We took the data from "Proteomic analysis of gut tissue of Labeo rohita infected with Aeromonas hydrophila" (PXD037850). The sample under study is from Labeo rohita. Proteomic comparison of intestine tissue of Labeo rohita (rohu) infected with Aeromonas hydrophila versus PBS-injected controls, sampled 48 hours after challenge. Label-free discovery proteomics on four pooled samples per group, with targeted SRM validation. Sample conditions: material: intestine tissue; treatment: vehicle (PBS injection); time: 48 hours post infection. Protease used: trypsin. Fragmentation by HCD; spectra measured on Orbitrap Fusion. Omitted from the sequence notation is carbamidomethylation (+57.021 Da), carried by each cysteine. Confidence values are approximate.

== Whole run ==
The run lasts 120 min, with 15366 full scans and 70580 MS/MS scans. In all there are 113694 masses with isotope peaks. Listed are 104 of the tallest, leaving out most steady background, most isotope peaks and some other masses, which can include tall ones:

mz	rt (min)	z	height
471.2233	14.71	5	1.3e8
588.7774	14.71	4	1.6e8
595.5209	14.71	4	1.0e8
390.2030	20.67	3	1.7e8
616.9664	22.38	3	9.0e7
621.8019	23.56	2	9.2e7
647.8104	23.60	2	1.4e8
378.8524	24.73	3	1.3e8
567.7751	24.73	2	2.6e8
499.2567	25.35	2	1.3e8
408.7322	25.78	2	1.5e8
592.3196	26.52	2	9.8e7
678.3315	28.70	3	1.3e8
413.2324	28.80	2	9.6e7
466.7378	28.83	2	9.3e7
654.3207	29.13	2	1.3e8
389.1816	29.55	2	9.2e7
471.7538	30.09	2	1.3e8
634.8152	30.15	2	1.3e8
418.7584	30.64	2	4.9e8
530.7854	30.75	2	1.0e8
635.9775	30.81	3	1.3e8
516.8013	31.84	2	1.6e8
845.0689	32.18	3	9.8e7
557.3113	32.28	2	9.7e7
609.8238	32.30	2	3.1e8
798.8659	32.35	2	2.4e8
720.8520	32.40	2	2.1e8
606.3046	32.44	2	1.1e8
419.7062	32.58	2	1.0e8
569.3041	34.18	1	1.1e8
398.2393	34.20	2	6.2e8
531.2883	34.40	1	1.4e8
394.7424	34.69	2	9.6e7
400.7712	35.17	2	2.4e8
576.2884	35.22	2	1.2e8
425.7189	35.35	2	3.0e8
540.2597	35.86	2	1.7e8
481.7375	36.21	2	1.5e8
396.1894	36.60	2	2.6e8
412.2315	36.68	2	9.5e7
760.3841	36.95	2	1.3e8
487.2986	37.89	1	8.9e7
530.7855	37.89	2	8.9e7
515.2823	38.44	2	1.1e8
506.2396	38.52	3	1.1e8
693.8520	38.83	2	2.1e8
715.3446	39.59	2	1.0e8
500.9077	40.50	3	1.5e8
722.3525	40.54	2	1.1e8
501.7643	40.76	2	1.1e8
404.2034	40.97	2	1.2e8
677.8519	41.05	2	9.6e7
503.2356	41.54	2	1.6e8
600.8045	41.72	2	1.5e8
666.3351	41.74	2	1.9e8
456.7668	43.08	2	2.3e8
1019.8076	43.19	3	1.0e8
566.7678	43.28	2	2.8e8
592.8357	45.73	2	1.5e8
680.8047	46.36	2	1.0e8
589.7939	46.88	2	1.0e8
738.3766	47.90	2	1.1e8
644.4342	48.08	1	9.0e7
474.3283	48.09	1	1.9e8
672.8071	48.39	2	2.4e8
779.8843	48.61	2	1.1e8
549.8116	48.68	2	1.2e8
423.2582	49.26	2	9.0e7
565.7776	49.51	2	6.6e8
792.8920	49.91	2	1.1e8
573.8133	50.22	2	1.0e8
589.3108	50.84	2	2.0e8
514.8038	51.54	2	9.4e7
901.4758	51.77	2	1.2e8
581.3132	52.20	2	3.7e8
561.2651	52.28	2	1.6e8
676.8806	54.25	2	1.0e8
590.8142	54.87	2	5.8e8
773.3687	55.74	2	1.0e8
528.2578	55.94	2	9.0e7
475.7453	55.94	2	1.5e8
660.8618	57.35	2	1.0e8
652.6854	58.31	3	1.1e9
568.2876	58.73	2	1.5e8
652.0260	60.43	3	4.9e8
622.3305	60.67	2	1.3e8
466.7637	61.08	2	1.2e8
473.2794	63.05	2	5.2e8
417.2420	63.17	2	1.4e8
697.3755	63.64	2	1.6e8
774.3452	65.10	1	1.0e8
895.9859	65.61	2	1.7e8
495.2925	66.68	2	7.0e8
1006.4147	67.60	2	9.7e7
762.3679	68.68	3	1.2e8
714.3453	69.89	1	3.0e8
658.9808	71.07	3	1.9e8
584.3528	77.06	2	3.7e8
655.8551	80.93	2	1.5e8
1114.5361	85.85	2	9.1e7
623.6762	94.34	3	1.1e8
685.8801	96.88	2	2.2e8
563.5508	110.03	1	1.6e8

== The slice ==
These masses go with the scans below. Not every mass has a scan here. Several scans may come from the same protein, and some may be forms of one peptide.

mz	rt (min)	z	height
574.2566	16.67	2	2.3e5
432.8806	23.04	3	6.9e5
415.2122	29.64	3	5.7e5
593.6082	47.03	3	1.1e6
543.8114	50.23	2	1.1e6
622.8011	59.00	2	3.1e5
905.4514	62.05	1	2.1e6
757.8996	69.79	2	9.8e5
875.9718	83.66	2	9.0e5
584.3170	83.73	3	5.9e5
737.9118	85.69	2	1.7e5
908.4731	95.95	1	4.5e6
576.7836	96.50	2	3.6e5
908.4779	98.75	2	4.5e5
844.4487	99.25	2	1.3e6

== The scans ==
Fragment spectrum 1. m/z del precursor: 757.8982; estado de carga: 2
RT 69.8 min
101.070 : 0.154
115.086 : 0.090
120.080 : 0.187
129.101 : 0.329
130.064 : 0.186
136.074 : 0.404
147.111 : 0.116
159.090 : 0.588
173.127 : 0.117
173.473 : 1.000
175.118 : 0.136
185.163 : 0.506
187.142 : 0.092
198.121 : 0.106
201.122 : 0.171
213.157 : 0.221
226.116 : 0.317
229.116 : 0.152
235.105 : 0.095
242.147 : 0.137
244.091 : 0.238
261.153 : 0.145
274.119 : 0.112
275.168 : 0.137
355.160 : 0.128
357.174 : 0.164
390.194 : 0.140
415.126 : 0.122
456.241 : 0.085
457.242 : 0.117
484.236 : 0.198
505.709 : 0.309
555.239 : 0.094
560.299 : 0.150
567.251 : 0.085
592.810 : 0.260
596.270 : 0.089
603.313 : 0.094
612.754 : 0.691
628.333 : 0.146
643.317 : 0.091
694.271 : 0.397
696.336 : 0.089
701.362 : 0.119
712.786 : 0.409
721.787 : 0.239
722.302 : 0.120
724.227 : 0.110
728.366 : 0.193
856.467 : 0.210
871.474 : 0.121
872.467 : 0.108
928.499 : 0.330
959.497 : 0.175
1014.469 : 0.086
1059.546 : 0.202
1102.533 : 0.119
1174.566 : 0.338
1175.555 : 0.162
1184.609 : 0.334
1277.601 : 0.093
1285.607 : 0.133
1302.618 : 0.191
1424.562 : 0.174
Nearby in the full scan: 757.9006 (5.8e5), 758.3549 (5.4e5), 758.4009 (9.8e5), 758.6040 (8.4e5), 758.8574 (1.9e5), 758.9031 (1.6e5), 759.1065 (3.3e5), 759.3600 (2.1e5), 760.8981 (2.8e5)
Likeliest peptide: VLQDMGLPTGLDQK
Estimated confidence: 99%
From: Interleukin enhancer-binding factor 3 (H4Q32_009699, A0ABQ8MT00)
Annotation: Imm-Q = 101.070 | y_1-H2O+ = 129.101 | y_1+ = 147.111 | a_2+ = 185.163 | b_2+ = 213.157 | y_2+ = 275.168 | internal-LQD = 357.174 | y_3+ = 390.194 | b_4+ = 456.241 | internal-PTGLD = 484.236 | y_5+ = 560.299 | y_8+ = 871.474 | y_9+ = 928.499 | y_10+ = 1059.546 | y_11+ = 1174.566 | y_12-NH3+ = 1285.607 | y_12+ = 1302.618

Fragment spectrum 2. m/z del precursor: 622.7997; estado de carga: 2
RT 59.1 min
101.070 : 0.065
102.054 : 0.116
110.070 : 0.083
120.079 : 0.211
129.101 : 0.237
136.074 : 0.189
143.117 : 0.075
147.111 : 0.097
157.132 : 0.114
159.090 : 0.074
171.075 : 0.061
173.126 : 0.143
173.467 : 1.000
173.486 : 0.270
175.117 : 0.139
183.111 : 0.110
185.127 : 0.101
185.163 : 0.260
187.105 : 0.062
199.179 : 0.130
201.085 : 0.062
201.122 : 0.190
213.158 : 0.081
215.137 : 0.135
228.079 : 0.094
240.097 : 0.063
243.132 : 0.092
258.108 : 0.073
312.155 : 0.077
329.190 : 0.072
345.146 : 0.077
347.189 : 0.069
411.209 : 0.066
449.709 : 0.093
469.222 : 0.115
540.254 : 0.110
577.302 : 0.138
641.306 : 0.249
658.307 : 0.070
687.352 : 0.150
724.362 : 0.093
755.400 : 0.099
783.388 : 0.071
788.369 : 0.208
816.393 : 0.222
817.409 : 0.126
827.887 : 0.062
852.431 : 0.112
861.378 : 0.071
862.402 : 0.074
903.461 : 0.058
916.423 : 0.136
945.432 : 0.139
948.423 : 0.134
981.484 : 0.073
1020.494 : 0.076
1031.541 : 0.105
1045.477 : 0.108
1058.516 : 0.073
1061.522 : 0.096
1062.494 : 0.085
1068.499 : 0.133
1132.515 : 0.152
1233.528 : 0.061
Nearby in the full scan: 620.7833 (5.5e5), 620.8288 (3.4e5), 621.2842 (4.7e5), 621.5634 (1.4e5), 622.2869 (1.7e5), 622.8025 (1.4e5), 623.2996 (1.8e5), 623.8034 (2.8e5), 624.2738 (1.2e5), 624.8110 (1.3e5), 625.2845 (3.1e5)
Likeliest peptide: ADLEELNMGPR
Estimated confidence: 90%
From: Arfaptin-2 (H4Q32_022336, A0ABQ8MC54)
Annotation: Imm-E = 102.054 | y_1+ = 175.117 | y_3+ = 329.190 | y_6+ = 687.352 | y_7+ = 816.393 | y_8+ = 945.432 | y_9+ = 1058.516

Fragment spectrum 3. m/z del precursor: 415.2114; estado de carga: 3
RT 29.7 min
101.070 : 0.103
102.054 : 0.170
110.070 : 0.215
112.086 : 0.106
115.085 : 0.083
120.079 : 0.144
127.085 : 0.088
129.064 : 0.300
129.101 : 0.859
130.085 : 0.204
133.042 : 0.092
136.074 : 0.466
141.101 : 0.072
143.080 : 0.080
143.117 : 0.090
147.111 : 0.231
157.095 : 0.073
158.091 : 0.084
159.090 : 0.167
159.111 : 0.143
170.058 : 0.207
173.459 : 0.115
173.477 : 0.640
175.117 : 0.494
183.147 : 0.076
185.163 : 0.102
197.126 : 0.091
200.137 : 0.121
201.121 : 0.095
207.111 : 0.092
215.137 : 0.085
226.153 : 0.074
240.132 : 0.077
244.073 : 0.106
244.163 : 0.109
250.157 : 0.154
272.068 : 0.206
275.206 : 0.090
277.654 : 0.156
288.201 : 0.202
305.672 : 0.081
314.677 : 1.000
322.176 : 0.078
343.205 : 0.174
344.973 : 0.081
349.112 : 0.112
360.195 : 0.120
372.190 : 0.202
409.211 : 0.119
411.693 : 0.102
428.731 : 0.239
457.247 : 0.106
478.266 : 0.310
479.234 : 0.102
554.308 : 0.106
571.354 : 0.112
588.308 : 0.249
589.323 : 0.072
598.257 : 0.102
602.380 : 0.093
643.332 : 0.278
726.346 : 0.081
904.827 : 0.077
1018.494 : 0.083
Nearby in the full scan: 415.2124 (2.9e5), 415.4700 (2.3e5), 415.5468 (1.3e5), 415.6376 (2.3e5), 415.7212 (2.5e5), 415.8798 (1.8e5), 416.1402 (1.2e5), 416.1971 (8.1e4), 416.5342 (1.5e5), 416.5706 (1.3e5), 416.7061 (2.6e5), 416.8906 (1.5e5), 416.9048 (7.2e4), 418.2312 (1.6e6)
Likeliest peptide: QCVIDERPAR
Estimated confidence: 99%
From: Ras-related protein R-Ras2 (H4Q32_001646, A0ABQ8MIL6)
Annotation: a_1+ = 101.070 | Imm-E = 102.054 | Imm-R-NH3 = 112.086 | Imm-C(cam) = 133.042 | y_1-NH3+ = 158.091 | y_1+ = 175.117 | y_4++ = 250.157 | b_2-NH3+ = 272.068 | y_5-H2O++ = 305.672 | y_5++ = 314.677 | y_3+ = 343.205 | y_6++ = 372.190 | y_7++ = 428.731 | y_8++ = 478.266 | b_5-H2O+ = 598.257 | y_6-NH3+ = 726.346

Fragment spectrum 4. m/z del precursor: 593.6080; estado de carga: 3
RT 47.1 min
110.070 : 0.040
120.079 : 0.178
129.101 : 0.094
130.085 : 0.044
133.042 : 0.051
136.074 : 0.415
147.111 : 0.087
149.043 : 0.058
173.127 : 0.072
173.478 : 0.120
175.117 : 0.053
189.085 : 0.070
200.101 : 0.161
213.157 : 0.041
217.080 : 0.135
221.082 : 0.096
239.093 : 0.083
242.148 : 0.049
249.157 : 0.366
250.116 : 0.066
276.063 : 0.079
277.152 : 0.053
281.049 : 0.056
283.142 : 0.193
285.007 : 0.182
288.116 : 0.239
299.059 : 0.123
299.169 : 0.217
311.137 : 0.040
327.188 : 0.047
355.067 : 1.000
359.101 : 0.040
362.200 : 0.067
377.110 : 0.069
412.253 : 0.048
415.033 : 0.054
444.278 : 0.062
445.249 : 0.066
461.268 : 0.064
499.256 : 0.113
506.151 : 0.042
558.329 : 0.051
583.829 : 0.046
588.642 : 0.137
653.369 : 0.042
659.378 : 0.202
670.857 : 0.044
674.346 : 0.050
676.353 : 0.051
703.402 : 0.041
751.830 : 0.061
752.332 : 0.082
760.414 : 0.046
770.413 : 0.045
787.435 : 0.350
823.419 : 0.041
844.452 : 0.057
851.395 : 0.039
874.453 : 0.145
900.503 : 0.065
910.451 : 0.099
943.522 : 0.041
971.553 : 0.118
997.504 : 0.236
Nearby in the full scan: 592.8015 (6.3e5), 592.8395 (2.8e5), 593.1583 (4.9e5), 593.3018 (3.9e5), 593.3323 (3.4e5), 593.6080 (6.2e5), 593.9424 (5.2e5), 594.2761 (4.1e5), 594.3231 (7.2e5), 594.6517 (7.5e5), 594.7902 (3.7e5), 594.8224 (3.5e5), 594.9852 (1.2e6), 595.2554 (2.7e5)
Likeliest peptide: YICDTEPGSHEMLVK
Estimated confidence: 60%
From: Alpha-2-HS-glycoprotein (H4Q32_000002, A0ABQ8LHC0), if the peptide is right
Annotation: Imm-H = 110.070 | y_1-H2O+ = 129.101 | y_1-NH3+ = 130.085 | Imm-C(cam) = 133.042 | Imm-Y = 136.074 | y_1+ = 147.111 | a_2+ = 249.157 | b_2+ = 277.152 | y_9++ = 499.256 | y_13++ = 751.830 | y_13++ 13C = 752.332 | y_9+ = 997.504
Apparently also in the isolation window: QLVAGGVAGAVSR (2+), giving y_1+ = 175.117 | b_2+ = 242.148 | b_4+ = 412.253 | y_7+ = 659.378 | y_10+ = 844.452 | y_11+ = 943.522

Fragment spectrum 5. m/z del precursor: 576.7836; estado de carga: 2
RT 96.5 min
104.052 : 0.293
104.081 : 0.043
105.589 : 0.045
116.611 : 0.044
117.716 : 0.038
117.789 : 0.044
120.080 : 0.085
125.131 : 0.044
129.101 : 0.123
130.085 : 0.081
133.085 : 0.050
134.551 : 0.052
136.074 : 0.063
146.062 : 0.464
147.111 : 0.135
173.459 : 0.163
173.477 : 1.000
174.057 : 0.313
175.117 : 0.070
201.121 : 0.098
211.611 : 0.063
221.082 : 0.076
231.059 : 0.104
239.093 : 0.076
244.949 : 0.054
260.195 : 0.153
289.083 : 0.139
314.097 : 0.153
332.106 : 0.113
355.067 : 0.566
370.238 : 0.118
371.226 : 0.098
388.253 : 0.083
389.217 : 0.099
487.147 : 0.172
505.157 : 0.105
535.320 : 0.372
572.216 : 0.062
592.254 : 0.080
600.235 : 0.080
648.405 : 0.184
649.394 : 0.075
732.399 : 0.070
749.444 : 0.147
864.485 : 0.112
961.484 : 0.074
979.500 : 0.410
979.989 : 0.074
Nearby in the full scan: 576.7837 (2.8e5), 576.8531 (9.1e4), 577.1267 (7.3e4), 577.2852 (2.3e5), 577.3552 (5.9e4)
Likeliest peptide: [Acetyl]-MCANVFGALK
Estimated confidence: 60%
From: BAG family molecular chaperone regulator 5 (ROHU_021940, A0A498MVM2), if the peptide is right
Annotation: Imm-M = 104.052 | Imm-F = 120.080 | y_1-H2O+ = 129.101 | y_1-NH3+ = 130.085 | a_1+ = 146.062 | y_1+ = 147.111 | b_1+ = 174.057 | y_2+ = 260.195 | y_4-NH3+ = 371.226 | y_4+ = 388.253 | internal-FGAL = 389.217 | y_5+ = 535.320 | y_9+ = 979.500

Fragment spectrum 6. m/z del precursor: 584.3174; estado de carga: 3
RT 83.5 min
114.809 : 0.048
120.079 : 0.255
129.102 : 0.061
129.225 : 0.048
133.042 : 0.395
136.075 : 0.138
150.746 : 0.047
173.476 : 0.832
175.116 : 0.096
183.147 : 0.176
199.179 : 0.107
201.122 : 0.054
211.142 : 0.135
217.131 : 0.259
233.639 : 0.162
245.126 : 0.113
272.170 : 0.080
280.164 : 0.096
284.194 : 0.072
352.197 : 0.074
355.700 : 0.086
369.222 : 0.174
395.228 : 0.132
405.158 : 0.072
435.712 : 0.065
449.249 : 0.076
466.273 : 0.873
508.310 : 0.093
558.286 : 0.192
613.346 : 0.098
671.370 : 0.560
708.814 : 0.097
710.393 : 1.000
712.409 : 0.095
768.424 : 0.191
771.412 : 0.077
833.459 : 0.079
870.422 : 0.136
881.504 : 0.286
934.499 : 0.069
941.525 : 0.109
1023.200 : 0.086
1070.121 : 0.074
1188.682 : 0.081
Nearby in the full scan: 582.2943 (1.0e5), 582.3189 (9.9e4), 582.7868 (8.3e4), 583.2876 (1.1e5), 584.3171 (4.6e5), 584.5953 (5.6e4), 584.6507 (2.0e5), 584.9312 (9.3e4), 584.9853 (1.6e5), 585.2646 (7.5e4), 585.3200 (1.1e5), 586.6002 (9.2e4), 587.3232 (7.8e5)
Likeliest peptide: IPPSIYPICPFPPPR
Estimated confidence: 99%
From: Alpha-2-HS-glycoprotein (H4Q32_000002, A0ABQ8LHC0)
Annotation: Imm-F = 120.079 | Imm-C(cam) = 133.042 | Imm-Y = 136.075 | y_1+ = 175.116 | a_2+ = 183.147 | internal-SI = 201.122 | b_2+ = 211.142 | internal-PF-CO = 217.131 | y_4++ = 233.639 | internal-PF = 245.126 | y_2+ = 272.170 | y_3-NH3+ = 352.197 | y_6++ = 355.700 | y_3+ = 369.222 | b_4+ = 395.228 | internal-CPF = 405.158 | y_7++ = 435.712 | y_4-NH3+ = 449.249 | y_4+ = 466.273 | b_5+ = 508.310 | internal-PPSIY = 558.286 | y_5+ = 613.346 | b_6+ = 671.370 | y_6+ = 710.393 | b_7+ = 768.424 | y_7+ = 870.422 | b_8+ = 881.504

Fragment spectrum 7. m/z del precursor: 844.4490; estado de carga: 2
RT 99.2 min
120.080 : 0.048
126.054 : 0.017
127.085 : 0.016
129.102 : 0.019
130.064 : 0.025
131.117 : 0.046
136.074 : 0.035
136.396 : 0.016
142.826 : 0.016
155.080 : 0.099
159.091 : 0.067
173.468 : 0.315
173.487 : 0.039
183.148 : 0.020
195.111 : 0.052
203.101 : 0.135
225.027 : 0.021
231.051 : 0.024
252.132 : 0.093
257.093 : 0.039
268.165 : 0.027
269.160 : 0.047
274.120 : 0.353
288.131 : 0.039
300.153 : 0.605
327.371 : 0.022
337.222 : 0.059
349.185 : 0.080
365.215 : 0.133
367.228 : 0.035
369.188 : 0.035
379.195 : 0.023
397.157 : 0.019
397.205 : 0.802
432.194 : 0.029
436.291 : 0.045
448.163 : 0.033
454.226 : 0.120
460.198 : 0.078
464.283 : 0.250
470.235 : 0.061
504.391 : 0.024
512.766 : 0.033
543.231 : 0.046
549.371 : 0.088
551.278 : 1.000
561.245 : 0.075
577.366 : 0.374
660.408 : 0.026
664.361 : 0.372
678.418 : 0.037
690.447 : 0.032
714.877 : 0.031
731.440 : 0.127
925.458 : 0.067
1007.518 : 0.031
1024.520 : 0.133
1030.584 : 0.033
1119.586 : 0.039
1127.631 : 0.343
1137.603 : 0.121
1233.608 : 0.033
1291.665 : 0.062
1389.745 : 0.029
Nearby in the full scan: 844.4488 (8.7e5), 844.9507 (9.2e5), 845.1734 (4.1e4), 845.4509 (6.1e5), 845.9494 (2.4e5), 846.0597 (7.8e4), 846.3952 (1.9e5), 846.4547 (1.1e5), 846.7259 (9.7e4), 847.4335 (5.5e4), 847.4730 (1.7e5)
Likeliest peptide: LCWTPPGLVLPGPPPS
Estimated confidence: 99%
From: Alpha-2-HS-glycoprotein (H4Q32_000002, A0ABQ8LHC0)
Annotation: internal-PG-CO = 127.085 | internal-PG = 155.080 | Imm-W = 159.091 | internal-PP = 195.111 | y_2+ = 203.101 | internal-PPG = 252.132 | internal-PGL = 268.165 | b_2+ = 274.120 | internal-WT = 288.131 | y_3+ = 300.153 | internal-PGPP = 349.185 | internal-PPGL = 365.215 | internal-PGLV = 367.228 | y_4-H2O+ = 379.195 | y_4+ = 397.205 | internal-CWT = 448.163 | y_5+ = 454.226 | b_3+ = 460.198 | internal-PPGLV = 464.283 | b_4-H2O+ = 543.231 | y_6+ = 551.278 | b_4+ = 561.245 | internal-PPGLVL = 577.366 | y_7+ = 664.361 | b_8+ = 925.458 | b_9+ = 1024.520 | y_11+ = 1030.584 | b_10-H2O+ = 1119.586 | y_12+ = 1127.631 | b_10+ = 1137.603 | b_12+ = 1291.665

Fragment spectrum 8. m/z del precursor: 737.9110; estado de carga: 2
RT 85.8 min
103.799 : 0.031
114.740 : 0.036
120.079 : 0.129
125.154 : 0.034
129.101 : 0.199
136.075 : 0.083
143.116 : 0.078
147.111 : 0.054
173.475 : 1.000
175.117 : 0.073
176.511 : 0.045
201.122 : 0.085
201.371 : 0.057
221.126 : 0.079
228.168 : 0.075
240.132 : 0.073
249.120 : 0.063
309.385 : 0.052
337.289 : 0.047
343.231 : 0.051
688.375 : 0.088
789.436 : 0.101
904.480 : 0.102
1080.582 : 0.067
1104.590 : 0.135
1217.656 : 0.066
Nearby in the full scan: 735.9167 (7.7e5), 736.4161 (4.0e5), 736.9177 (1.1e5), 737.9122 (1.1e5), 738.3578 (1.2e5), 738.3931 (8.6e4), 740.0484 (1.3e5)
Likeliest peptide: VTGLTVDGPDLLFK
Estimated confidence: 98%
From: exodeoxyribonuclease III (H4Q32_018815, A0ABQ8LED9)
Annotation: Imm-F = 120.079 | y_1-H2O+ = 129.101 | y_1+ = 147.111 | b_2+ = 201.122 | b_3-H2O+ = 240.132 | y_13++ = 688.375 | y_7+ = 789.436 | y_8+ = 904.480 | y_10+ = 1104.590 | y_11+ = 1217.656

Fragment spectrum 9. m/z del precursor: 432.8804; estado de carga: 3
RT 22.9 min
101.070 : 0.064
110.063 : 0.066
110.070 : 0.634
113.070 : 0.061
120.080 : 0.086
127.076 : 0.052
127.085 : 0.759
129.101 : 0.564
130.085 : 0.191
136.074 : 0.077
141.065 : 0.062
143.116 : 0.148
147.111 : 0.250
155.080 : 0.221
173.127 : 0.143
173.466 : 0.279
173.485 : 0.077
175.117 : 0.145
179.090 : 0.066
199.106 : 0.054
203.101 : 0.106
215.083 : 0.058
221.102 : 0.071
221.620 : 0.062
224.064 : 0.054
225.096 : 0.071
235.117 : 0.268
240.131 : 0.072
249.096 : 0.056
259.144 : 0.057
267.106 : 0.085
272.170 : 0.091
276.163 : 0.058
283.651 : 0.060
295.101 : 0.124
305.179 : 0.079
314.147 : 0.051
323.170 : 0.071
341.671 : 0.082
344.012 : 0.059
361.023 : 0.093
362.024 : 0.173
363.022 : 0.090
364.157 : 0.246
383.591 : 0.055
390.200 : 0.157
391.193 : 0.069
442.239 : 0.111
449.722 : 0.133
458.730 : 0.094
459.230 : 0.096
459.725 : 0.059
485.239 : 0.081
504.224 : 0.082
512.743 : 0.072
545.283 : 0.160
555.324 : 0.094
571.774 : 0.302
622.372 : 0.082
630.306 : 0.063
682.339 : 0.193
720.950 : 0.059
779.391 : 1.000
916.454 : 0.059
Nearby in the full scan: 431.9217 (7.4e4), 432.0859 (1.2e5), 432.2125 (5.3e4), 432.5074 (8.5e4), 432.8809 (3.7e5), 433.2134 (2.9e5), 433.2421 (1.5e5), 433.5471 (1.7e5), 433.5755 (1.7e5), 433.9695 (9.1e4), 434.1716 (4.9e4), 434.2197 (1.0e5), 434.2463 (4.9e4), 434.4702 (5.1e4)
Likeliest peptide: GPPEHPHLCPR
Estimated confidence: 99%
From: Alpha-2-HS-glycoprotein (H4Q32_000002, A0ABQ8LHC0)
Annotation: Imm-H = 110.070 | a_2+ = 127.085 | b_2+ = 155.080 | y_1+ = 175.117 | internal-HP = 235.117 | internal-EH-H2O = 249.096 | internal-EH = 267.106 | y_2+ = 272.170 | y_5++ = 341.671 | internal-PEH = 364.157 | y_6++ = 390.200 | y_7++ = 458.730 | y_7++ 13C = 459.230 | b_9-H2O++ = 504.224 | y_4+ = 545.283 | y_9++ = 571.774 | y_5+ = 682.339 | y_6+ = 779.391 | y_7+ = 916.454

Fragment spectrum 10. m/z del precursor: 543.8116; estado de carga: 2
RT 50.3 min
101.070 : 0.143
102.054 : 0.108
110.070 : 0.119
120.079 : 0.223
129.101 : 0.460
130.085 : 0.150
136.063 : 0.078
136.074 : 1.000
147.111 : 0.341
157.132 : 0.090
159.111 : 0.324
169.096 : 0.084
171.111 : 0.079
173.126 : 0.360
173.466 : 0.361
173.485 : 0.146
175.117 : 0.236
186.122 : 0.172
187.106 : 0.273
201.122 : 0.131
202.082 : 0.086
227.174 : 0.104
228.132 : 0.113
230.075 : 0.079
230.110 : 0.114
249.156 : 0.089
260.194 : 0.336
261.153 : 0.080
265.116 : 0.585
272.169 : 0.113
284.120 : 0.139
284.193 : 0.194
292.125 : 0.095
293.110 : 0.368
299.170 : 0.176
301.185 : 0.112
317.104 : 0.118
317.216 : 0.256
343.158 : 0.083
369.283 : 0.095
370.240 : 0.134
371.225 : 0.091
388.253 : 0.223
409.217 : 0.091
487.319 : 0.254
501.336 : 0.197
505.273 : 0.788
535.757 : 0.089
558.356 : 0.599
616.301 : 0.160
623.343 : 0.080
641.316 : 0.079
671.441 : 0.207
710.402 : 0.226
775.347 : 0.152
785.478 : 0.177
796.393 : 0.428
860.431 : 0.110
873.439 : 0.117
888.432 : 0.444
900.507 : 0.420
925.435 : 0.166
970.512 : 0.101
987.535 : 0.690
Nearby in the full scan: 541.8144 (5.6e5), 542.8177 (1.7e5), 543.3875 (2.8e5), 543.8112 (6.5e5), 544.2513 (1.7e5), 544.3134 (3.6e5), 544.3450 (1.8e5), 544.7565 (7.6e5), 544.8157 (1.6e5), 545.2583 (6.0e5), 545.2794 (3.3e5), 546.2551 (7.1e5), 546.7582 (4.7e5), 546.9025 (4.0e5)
Likeliest peptide: VSDNLAVQLK
Estimated confidence: 99%
From: Interleukin enhancer-binding factor 3 (H4Q32_009699, A0ABQ8MT00)
Annotation: Imm-Q = 101.070 | y_1-H2O+ = 129.101 | y_1-NH3+ = 130.085 | y_1+ = 147.111 | a_2+ = 159.111 | b_2-H2O+ = 169.096 | b_2+ = 187.106 | y_2+ = 260.194 | b_3-H2O+ = 284.120 | internal-LAV = 284.193 | internal-NLA = 299.170 | internal-SDN = 317.104 | internal-DNL = 343.158 | y_3-H2O+ = 370.240 | y_3-NH3+ = 371.225 | y_3+ = 388.253 | y_4+ = 487.319 | y_5+ = 558.356 | y_6+ = 671.441 | y_7+ = 785.478 | y_8+ = 900.507 | y_9-NH3+ = 970.512 | y_9+ = 987.535
Apparently also in the isolation window: YEYQPFGGK (2+), giving y_3+ = 261.153 | b_2+ = 293.110 | y_5+ = 505.273 | y_7+ = 796.393 | y_8+ = 925.435

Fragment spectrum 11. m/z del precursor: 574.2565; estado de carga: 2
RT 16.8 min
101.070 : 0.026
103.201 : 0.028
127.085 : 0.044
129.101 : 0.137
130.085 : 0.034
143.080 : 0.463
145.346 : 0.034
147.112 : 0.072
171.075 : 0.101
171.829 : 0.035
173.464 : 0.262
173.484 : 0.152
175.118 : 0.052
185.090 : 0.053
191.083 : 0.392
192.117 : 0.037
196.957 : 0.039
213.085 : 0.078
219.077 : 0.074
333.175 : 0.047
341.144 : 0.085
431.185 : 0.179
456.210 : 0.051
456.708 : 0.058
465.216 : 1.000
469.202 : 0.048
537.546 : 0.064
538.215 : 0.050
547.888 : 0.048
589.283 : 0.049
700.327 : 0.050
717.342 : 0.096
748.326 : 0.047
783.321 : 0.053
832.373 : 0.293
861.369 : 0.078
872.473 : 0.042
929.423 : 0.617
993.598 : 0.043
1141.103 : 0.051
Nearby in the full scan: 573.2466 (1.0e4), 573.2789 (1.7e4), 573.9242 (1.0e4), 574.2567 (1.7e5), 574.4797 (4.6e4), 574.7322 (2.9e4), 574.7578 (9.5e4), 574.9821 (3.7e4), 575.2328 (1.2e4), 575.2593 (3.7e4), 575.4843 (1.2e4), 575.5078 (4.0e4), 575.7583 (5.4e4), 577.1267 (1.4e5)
Likeliest peptide: SMPDQQQGEK
Estimated confidence: 99%
From: Large ribosomal subunit protein eL30 (H4Q32_006056, A0ABQ8LQ34)
Annotation: Imm-Q = 101.070 | y_1-H2O+ = 129.101 | y_1-NH3+ = 130.085 | y_1+ = 147.112 | internal-PD-CO = 185.090 | a_2+ = 191.083 | internal-PD = 213.085 | b_2+ = 219.077 | y_3+ = 333.175 | internal-PDQ = 341.144 | y_8-H2O++ = 456.210 | y_8-NH3++ = 456.708 | y_8++ = 465.216 | internal-PDQQ = 469.202 | y_5+ = 589.283 | y_6-NH3+ = 700.327 | y_6+ = 717.342 | y_7+ = 832.373 | y_8+ = 929.423

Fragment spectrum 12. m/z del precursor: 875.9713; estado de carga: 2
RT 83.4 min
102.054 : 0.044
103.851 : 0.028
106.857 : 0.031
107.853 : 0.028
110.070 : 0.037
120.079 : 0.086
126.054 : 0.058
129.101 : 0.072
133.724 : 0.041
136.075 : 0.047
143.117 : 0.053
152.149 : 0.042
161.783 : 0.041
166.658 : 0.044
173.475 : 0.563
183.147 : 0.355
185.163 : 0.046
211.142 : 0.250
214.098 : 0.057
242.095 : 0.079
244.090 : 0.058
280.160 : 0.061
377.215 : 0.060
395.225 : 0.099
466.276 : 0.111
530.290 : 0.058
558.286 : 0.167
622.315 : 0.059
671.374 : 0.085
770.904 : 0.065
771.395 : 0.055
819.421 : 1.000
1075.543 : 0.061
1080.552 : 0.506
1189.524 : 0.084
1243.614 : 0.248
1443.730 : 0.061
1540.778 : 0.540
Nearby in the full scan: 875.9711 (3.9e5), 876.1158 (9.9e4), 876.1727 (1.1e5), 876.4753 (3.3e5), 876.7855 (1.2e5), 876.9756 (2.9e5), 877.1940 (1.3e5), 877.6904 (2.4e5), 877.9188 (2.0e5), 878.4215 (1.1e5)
The same neutral mass as scan 6, at another charge and at about the same time. Shared peaks include scan 6's b_2+, b_4+, b_6+ and y_4+.
Likeliest peptide: IPPSIYPICPFPPPR
Estimated confidence: 99%
From: Alpha-2-HS-glycoprotein (H4Q32_000002, A0ABQ8LHC0)
Annotation: Imm-F = 120.079 | Imm-Y = 136.075 | a_2+ = 183.147 | b_2+ = 211.142 | b_4-H2O+ = 377.215 | b_4+ = 395.225 | y_4+ = 466.276 | internal-PPSIY = 558.286 | y_10++ = 622.315 | b_6+ = 671.374 | y_13++ = 770.904 | y_14++ = 819.421 | y_9+ = 1080.552 | y_10+ = 1243.614 | y_12+ = 1443.730 | y_13+ = 1540.778

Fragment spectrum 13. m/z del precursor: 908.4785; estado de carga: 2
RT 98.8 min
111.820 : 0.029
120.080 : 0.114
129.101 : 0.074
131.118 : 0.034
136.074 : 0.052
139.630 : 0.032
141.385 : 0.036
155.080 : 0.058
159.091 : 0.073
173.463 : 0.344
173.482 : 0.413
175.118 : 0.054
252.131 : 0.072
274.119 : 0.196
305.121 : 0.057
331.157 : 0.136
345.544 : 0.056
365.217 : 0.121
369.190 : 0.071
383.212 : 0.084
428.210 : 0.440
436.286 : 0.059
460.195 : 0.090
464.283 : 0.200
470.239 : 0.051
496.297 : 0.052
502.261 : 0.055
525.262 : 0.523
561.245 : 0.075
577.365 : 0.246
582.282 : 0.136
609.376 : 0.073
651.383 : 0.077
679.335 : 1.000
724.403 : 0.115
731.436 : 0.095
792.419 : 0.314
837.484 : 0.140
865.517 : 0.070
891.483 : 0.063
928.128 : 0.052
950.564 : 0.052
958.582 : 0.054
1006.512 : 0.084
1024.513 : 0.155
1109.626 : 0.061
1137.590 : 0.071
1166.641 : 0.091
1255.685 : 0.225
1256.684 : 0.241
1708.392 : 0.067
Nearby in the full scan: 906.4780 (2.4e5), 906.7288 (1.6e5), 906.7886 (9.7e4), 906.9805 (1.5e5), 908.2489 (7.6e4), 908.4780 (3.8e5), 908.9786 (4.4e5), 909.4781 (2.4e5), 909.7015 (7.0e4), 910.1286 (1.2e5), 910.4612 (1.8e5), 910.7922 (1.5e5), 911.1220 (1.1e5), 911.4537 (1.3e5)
Compared with scan 7, this peptide measures about 128.06 Da heavier. The peaks in common include that scan's b_2+, b_3+, b_4+, b_9+ and b_10+. Moved by the same mass: scan 7's y_2+ to 331.157 (y_3+ here), y_3+ to 428.210 (y_4+ here), y_4+ to 525.262 (y_5+ here), y_5+ to 582.282 (y_6+ here), y_6+ to 679.335 (y_7+ here).
Likeliest peptide: LCWTPPGLVLPGPPPSQ
Estimated confidence: 99%
From: Alpha-2-HS-glycoprotein (H4Q32_000002, A0ABQ8LHC0)
Annotation: internal-PG = 155.080 | Imm-W = 159.091 | internal-PPG = 252.131 | b_2+ = 274.119 | y_3+ = 331.157 | internal-PPGL = 365.217 | y_4+ = 428.210 | b_3+ = 460.195 | internal-PPGLV = 464.283 | y_5+ = 525.262 | b_4+ = 561.245 | internal-PPGLVL = 577.365 | y_6+ = 582.282 | y_7+ = 679.335 | y_8+ = 792.419 | y_9+ = 891.483 | b_9-H2O+ = 1006.512 | b_9+ = 1024.513 | b_10+ = 1137.590 | y_13+ = 1255.685 | y_13+ 13C = 1256.684

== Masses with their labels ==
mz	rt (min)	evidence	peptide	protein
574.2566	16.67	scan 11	SMPDQQQGEK	Large ribosomal subunit protein eL30 (A0ABQ8LQ34)
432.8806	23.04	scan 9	GPPEHPHLCPR	Alpha-2-HS-glycoprotein (A0ABQ8LHC0)
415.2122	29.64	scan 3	QCVIDERPAR	Ras-related protein R-Ras2 (A0ABQ8MIL6)
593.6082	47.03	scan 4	YICDTEPGSHEMLVK (uncertain)	Alpha-2-HS-glycoprotein (A0ABQ8LHC0), if the peptide is right
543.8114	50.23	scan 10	VSDNLAVQLK	Interleukin enhancer-binding factor 3 (A0ABQ8MT00)
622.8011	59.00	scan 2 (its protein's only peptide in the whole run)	ADLEELNMGPR	Arfaptin-2 (A0ABQ8MC54) (rests on one peptide)
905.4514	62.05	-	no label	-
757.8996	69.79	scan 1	VLQDMGLPTGLDQK	Interleukin enhancer-binding factor 3 (A0ABQ8MT00)
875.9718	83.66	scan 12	IPPSIYPICPFPPPR	Alpha-2-HS-glycoprotein (A0ABQ8LHC0)
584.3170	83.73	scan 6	IPPSIYPICPFPPPR	Alpha-2-HS-glycoprotein (A0ABQ8LHC0)
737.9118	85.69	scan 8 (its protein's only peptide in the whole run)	VTGLTVDGPDLLFK	exodeoxyribonuclease III (A0ABQ8LED9) (rests on one peptide)
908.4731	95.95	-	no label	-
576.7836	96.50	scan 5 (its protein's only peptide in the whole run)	[Acetyl]-MCANVFGALK (uncertain)	BAG family molecular chaperone regulator 5 (A0A498MVM2), if the peptide is right (rests on one peptide)
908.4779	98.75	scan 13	LCWTPPGLVLPGPPPSQ	Alpha-2-HS-glycoprotein (A0ABQ8LHC0)
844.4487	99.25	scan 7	LCWTPPGLVLPGPPPS	Alpha-2-HS-glycoprotein (A0ABQ8LHC0)

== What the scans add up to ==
- Scans 1 and 10: 2 peptides of Interleukin enhancer-binding factor 3 (H4Q32_009699, A0ABQ8MT00). These scans cover residues 130-139 and 563-576 of its 913 residues.
- Scans 6, 7, 9, 12 and 13: 4 peptides of Alpha-2-HS-glycoprotein (H4Q32_000002, A0ABQ8LHC0). These scans cover residues 378-388 and 412-443 of its 443 residues. Scan 4 may belong here too.